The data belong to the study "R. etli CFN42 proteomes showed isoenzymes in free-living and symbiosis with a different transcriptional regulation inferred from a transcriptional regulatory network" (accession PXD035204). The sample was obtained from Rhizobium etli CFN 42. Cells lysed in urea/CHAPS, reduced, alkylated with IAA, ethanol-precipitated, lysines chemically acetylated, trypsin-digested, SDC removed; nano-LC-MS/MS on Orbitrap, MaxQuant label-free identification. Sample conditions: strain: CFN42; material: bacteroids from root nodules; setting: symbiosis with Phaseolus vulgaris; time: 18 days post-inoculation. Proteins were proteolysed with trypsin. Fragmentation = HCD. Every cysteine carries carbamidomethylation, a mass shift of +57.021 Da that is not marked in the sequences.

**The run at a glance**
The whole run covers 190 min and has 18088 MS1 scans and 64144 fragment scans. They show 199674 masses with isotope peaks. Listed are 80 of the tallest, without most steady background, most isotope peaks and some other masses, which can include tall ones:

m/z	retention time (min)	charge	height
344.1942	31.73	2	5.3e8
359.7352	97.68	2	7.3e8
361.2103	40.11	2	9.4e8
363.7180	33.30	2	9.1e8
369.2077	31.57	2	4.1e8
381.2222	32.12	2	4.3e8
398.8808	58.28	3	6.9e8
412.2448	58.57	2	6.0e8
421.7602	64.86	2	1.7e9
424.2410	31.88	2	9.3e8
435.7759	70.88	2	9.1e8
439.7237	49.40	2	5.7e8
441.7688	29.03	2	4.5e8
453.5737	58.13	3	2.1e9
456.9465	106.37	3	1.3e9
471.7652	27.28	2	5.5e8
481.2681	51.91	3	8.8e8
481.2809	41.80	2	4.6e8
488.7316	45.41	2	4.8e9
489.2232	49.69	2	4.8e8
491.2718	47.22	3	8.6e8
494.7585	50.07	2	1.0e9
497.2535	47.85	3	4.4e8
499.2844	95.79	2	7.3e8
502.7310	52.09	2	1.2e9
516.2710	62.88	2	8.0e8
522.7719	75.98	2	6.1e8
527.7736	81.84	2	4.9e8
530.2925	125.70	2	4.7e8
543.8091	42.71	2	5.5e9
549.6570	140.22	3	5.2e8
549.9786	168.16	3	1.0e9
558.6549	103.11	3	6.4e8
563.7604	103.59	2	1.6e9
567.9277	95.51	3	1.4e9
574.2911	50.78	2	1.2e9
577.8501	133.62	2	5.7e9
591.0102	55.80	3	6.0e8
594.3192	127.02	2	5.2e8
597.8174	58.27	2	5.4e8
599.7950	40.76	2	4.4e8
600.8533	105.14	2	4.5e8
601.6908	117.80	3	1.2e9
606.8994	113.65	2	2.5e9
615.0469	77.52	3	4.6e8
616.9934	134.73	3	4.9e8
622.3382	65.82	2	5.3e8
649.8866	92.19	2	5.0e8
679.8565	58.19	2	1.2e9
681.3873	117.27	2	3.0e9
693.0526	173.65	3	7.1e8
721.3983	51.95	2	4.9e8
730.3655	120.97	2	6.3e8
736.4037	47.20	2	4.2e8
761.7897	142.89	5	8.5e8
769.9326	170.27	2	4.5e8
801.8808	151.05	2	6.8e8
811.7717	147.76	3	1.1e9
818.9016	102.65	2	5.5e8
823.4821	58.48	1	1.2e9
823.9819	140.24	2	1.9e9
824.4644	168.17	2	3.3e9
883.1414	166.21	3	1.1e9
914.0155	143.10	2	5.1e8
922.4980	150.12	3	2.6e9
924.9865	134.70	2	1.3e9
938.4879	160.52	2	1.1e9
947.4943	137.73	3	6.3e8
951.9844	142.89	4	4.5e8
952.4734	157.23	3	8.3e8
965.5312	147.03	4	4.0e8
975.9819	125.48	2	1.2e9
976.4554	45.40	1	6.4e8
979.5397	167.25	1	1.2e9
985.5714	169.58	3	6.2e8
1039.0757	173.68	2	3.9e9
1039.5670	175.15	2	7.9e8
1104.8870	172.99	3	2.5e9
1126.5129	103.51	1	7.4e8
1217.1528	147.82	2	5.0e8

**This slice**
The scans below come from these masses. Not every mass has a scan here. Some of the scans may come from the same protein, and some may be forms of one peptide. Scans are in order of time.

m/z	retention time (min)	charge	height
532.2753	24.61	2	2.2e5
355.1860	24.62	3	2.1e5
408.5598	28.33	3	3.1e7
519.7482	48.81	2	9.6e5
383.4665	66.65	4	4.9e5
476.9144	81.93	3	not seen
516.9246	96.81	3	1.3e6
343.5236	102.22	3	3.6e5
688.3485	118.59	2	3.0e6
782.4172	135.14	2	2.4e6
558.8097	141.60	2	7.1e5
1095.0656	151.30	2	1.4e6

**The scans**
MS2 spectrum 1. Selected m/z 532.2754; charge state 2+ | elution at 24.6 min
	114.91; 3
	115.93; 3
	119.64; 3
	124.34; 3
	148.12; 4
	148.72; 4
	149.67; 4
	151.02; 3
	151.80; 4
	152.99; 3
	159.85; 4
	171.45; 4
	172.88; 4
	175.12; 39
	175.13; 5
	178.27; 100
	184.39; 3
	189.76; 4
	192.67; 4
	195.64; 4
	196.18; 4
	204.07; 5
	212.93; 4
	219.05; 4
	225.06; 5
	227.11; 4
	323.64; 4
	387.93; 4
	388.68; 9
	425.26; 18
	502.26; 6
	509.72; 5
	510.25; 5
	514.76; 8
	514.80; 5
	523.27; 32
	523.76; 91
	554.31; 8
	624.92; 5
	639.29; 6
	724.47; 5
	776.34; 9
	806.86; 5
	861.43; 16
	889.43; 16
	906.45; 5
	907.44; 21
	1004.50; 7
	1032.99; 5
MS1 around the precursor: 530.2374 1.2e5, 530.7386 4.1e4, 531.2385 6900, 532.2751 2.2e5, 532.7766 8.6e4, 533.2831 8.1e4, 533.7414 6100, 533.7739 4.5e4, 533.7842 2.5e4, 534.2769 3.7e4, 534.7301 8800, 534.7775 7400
Leading candidate: RSHEEHIR (confidence 95%)
Peak labels: y1 at 175.12; b2-17 at 227.11; b6^2 at 388.68; y3 at 425.26; b4 at 510.25; p-18^2 at 523.27; p-17^2 at 523.76; y4 at 554.31; b5 at 639.29; b6 at 776.34; a7 at 861.43; b7 at 889.43; y7 at 907.44

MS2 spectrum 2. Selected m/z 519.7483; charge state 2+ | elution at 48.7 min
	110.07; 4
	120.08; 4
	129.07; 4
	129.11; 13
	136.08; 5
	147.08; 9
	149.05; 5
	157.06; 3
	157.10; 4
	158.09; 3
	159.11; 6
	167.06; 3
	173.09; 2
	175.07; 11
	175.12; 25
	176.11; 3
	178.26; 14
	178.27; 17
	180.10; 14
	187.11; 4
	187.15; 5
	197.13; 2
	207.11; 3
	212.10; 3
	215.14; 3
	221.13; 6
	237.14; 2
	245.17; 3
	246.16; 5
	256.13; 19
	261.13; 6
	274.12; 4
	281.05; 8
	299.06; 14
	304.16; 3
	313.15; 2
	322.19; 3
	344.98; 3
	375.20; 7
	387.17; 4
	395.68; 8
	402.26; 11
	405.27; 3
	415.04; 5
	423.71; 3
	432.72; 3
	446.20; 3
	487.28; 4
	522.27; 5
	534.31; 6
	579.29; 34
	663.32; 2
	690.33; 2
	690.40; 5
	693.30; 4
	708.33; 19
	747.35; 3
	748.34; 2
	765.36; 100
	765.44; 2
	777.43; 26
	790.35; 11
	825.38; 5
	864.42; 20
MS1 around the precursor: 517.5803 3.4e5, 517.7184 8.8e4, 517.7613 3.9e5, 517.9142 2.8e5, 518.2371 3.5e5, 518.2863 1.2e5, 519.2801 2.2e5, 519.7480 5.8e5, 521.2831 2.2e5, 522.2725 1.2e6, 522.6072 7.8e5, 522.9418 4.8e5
Leading candidate: SSVGEGFAER (confidence 99%)
Peak labels: imm(F) at 120.08; a2 at 147.08; b2-18 at 157.06; int. VG at 157.10; y1-17 at 158.09; int. SV-28 at 159.11; b2 at 175.07; y1 at 175.12; int. SV at 187.11; b3-18 at 256.13; y2 at 304.16; b4-18 at 313.15; y3 at 375.20; y8-18^2 at 423.71; y8^2 at 432.72; y4 at 522.27; y5 at 579.29; y6 at 708.33; y7-18 at 747.35; y7 at 765.36; y8 at 864.42

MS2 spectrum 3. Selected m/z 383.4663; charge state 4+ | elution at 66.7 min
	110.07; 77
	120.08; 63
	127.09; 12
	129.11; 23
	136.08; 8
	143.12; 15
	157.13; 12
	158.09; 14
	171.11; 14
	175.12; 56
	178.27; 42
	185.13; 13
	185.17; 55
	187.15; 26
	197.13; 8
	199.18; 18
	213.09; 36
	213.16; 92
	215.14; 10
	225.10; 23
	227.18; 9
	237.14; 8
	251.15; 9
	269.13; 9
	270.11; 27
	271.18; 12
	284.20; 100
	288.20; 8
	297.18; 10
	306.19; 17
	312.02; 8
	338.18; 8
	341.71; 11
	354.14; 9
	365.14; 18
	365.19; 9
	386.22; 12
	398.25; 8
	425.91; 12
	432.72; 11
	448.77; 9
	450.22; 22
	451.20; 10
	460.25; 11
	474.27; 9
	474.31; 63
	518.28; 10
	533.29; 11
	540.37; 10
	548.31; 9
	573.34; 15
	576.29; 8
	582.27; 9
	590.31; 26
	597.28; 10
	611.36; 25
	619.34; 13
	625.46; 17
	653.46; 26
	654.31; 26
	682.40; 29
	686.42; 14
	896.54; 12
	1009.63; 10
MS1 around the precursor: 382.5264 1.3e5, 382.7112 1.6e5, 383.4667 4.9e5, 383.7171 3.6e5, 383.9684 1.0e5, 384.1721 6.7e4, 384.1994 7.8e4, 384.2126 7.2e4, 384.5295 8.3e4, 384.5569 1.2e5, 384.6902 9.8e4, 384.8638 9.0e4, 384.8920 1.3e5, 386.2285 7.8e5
Leading candidate: APSHELTIAHSVLR (confidence 99%)
Peak labels: imm(H) at 110.07; y1-17 at 158.09; y1 at 175.12; y2-17 at 271.18; y2 at 288.20; y5-18^2 at 297.18; y5^2 at 306.19; y6^2 at 341.71; int. SHE at 354.14; y7^2 at 398.25; y11^3 at 425.91; y8^2 at 448.77; int. PSHE at 451.20; y4 at 474.31; y5 at 611.36; y6 at 682.40; y8 at 896.54; y9 at 1009.63

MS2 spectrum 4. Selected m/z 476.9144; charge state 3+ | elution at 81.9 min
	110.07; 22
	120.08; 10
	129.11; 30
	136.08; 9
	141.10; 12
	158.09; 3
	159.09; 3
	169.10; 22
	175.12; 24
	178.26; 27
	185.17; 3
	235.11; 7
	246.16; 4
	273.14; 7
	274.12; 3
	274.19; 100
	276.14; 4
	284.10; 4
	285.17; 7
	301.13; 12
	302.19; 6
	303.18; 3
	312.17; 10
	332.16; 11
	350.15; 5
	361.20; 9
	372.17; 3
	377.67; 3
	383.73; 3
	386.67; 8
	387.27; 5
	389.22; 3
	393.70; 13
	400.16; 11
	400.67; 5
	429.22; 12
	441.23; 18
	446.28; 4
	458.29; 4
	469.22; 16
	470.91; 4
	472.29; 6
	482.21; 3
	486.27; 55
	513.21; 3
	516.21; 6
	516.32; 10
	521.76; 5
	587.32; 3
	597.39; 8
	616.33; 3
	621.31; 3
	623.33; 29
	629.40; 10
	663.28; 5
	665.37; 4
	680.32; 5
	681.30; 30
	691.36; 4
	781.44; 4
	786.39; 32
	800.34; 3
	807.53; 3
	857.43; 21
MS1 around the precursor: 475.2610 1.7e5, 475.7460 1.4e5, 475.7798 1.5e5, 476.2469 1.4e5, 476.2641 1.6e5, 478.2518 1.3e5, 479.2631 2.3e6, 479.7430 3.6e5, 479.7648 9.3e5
Leading candidate: EDRDFHLEIVR (confidence 99%)
Peak labels: imm(H) at 110.07; imm(F) at 120.08; y1-17 at 158.09; y1 at 175.12; y2 at 274.19; y6^2 at 383.73; y3 at 387.27; int. DFH at 400.16; b6^2 at 400.67; p-18^3 at 470.91; b4 at 516.21; y4 at 516.32; y5 at 629.40; b5 at 663.28; b6 at 800.34

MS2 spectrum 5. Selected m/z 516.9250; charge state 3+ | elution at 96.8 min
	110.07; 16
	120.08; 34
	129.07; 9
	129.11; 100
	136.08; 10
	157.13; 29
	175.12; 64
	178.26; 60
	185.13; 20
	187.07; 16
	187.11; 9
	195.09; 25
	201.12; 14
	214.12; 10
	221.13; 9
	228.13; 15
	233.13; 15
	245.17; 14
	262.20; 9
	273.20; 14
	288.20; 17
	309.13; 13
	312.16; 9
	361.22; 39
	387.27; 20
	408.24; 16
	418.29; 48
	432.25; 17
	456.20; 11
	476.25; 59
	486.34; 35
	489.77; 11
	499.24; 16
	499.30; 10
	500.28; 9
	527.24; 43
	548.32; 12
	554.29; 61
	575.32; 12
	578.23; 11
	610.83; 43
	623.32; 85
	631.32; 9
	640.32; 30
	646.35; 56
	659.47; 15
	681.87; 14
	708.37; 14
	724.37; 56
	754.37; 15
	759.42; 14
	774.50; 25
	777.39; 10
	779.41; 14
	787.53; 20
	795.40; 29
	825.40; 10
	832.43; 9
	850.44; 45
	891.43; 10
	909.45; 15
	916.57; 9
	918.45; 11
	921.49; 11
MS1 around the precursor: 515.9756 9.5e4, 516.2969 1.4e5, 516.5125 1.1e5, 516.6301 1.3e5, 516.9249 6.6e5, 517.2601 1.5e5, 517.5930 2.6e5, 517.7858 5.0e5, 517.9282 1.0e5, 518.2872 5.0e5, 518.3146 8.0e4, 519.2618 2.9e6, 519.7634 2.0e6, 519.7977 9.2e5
Leading candidate: GHNFALNATFDSVR (confidence 99%)
Peak labels: imm(H) at 110.07; imm(F) at 120.08; y1 at 175.12; b2 at 195.09; b3 at 309.13; y5^2 at 312.16; y3 at 361.22; b4 at 456.20; y4 at 476.25; a5 at 499.24; b5 at 527.24; y5 at 623.32; b6 at 640.32; y6 at 724.37; b7 at 754.37; y7-18 at 777.39; y7 at 795.40; b8 at 825.40; y8 at 909.45

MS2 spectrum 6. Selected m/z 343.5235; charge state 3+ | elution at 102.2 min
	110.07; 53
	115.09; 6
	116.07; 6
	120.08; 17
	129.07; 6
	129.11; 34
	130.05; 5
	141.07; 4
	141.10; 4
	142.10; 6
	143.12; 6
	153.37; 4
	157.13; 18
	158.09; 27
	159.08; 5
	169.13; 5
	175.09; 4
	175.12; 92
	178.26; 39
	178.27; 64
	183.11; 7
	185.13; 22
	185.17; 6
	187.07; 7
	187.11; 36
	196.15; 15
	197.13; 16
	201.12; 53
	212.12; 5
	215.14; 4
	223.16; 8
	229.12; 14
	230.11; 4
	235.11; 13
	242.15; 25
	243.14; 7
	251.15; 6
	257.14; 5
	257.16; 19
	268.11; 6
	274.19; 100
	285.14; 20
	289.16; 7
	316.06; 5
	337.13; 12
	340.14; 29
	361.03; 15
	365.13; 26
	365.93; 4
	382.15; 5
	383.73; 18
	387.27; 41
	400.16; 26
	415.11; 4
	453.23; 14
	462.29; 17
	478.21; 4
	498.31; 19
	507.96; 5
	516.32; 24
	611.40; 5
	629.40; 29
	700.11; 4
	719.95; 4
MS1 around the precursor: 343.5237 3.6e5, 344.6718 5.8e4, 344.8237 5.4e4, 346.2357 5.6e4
Against scan 4, the neutral mass is about 400.17 Da lighter. Shared peaks include scan 4's y1, y2, y3, y4, y5 and y6^2. Shifted by that mass: that scan's b6 to 400.16 (b3 here).
Leading candidate: DFHLEIVR (confidence 98%)
Peak labels: imm(H) at 110.07; imm(F) at 120.08; y1-17 at 158.09; y1 at 175.12; int. LE-28 at 215.14; int. HL-28 at 223.16; a2 at 235.11; int. LE at 243.14; int. HL at 251.15; int. FH-28 at 257.14; y2-17 at 257.16; y2 at 274.19; int. FH at 285.14; b3-18 at 382.15; y6^2 at 383.73; y3 at 387.27; b3 at 400.16; y4-18 at 498.31; y4 at 516.32; y5-18 at 611.40; y5 at 629.40

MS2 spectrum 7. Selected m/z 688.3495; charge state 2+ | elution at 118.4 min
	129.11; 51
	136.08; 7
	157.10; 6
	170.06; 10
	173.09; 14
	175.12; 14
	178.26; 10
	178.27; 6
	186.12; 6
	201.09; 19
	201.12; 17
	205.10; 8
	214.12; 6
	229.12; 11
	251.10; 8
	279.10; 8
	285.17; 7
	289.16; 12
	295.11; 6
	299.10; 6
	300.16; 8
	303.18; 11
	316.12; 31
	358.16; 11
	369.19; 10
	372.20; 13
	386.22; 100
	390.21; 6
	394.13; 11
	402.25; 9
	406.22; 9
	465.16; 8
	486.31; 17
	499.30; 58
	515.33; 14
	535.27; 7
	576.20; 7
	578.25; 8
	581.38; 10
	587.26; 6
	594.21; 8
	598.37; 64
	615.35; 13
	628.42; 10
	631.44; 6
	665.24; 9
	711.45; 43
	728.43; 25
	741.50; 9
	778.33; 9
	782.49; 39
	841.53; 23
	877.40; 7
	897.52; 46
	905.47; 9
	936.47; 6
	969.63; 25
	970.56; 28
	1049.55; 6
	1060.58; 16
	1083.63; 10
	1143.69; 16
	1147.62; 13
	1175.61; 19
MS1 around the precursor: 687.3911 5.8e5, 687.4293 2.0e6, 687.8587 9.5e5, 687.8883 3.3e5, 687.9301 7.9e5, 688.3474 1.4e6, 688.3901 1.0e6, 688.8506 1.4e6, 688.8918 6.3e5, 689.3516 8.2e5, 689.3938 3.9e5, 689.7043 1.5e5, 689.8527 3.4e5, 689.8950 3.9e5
Leading candidate: AEDYDALVIPGGR (confidence 99%)
Peak labels: imm(Y) at 136.08; a2 at 173.09; y1 at 175.12; b2 at 201.09; int. DY-28 at 251.10; int. DY at 279.10; y3 at 289.16; int. DAL at 300.16; b3 at 316.12; y4-17 at 369.19; y4 at 386.22; int. DYD at 394.13; int. DYDA at 465.16; y5 at 499.30; b5-18 at 576.20; b5 at 594.21; y6 at 598.37; b6 at 665.24; y7 at 711.45; b7 at 778.33; y8 at 782.49; b8 at 877.40; y9 at 897.52; y10 at 1060.58; y11 at 1175.61

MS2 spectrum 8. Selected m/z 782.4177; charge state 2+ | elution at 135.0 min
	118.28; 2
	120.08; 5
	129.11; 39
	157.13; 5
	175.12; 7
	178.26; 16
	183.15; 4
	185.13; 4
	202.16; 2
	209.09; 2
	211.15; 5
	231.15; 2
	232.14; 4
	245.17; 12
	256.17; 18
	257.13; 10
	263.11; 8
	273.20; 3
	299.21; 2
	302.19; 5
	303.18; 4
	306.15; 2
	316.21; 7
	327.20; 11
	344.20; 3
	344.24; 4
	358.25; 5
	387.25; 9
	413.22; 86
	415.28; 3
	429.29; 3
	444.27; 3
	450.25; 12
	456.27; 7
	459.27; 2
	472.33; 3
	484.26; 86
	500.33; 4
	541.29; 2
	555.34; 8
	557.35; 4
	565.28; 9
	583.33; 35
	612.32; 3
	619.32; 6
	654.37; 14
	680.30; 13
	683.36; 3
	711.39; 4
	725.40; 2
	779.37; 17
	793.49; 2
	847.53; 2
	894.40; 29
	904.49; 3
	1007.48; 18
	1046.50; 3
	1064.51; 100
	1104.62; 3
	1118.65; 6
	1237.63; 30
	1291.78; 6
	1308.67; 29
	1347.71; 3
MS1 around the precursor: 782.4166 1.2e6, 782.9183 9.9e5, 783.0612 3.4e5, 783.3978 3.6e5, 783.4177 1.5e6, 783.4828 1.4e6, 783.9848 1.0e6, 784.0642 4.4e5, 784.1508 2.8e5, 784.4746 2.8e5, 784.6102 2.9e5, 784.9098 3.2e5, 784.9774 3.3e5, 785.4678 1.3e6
Leading candidate: unidentified

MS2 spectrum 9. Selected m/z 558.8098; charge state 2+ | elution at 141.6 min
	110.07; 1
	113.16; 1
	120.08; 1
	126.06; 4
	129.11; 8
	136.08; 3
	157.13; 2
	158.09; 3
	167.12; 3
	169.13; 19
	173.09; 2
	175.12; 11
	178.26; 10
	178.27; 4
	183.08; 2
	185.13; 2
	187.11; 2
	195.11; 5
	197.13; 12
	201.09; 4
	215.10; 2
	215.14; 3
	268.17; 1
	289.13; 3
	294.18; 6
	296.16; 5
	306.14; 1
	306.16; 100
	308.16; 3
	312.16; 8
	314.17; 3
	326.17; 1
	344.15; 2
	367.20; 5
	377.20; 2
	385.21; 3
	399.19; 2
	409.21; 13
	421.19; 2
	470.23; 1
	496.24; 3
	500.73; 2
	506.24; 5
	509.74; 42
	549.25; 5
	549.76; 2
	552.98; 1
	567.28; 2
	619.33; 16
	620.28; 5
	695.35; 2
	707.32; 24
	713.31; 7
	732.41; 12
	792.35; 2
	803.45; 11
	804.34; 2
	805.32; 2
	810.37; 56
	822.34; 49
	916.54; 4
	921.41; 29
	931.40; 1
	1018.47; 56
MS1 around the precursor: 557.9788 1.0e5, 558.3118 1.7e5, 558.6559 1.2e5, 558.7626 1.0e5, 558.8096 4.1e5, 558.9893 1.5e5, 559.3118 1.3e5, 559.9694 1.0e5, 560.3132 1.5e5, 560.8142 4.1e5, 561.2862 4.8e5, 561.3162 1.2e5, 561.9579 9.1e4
Leading candidate: EALAILEAMR (confidence 99%)
Peak labels: y1-17 at 158.09; a2 at 173.09; y1 at 175.12; b2-18 at 183.08; b2 at 201.09; y2-17 at 289.13; b3-18 at 296.16; y2 at 306.16; b3 at 314.17; b4-18 at 367.20; y3 at 377.20; b4 at 385.21; y4 at 506.24; y5 at 619.33; y6 at 732.41; y7 at 803.45; y8 at 916.54

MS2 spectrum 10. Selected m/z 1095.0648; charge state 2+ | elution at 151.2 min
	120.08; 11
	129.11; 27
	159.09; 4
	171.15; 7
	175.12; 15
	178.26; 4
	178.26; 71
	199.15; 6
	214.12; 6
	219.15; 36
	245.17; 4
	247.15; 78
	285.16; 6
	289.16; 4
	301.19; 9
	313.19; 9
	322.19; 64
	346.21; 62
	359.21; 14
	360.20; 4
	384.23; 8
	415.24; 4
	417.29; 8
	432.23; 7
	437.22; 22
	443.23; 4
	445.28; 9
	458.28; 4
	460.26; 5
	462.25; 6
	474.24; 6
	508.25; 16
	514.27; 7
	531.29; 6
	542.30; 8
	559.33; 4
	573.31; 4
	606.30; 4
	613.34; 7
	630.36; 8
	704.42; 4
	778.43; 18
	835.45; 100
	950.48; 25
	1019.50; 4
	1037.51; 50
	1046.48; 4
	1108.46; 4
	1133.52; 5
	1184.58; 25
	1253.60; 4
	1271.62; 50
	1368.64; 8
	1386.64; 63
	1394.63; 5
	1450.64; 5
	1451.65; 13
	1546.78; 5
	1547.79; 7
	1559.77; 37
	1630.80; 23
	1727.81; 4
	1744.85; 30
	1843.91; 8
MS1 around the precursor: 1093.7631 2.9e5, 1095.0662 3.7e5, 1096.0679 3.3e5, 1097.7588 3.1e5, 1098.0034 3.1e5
Leading candidate: no peptide assigned

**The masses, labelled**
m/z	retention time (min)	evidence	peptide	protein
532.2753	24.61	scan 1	RSHEEHIR	Probable transcriptional regulator protein, GntR family (Q2JYR6)
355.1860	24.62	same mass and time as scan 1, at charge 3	RSHEEHIR	Probable transcriptional regulator protein, GntR family (Q2JYR6)
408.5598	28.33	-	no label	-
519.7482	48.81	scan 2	SSVGEGFAER	Hypothetical conserved protein (Q2JZZ6)
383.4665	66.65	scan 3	APSHELTIAHSVLR	Hypothetical conserved protein (Q2JZZ6)
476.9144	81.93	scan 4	EDRDFHLEIVR	Probable transcriptional regulator protein, GntR family (Q2JYR6)
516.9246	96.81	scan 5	GHNFALNATFDSVR	Hypothetical conserved protein (Q2K3V6)
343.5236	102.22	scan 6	DFHLEIVR	Probable transcriptional regulator protein, GntR family (Q2JYR6)
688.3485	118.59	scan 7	AEDYDALVIPGGR	Hypothetical conserved protein (Q2K3V6)
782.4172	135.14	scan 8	no label	-
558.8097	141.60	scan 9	EALAILEAMR	Probable transcriptional regulator protein, GntR family (Q2JYR6)
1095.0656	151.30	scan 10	no label	-

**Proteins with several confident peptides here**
- Scans 1, 4, 6 and 9: 4 peptides of Probable transcriptional regulator protein, GntR family (RHE_PF00380, Q2JYR6). These scans cover residues 43-52, 139-149 and 183-190 of its 230 residues.
- Scans 2 and 3: 2 peptides of Hypothetical conserved protein (RHE_PE00001, Q2JZZ6). These scans cover residues 34-43 and 76-89 of its 378 residues.
- Scans 5 and 7: 2 peptides of Hypothetical conserved protein (RHE_CH03725, Q2K3V6). These scans cover residues 64-90 of its 198 residues.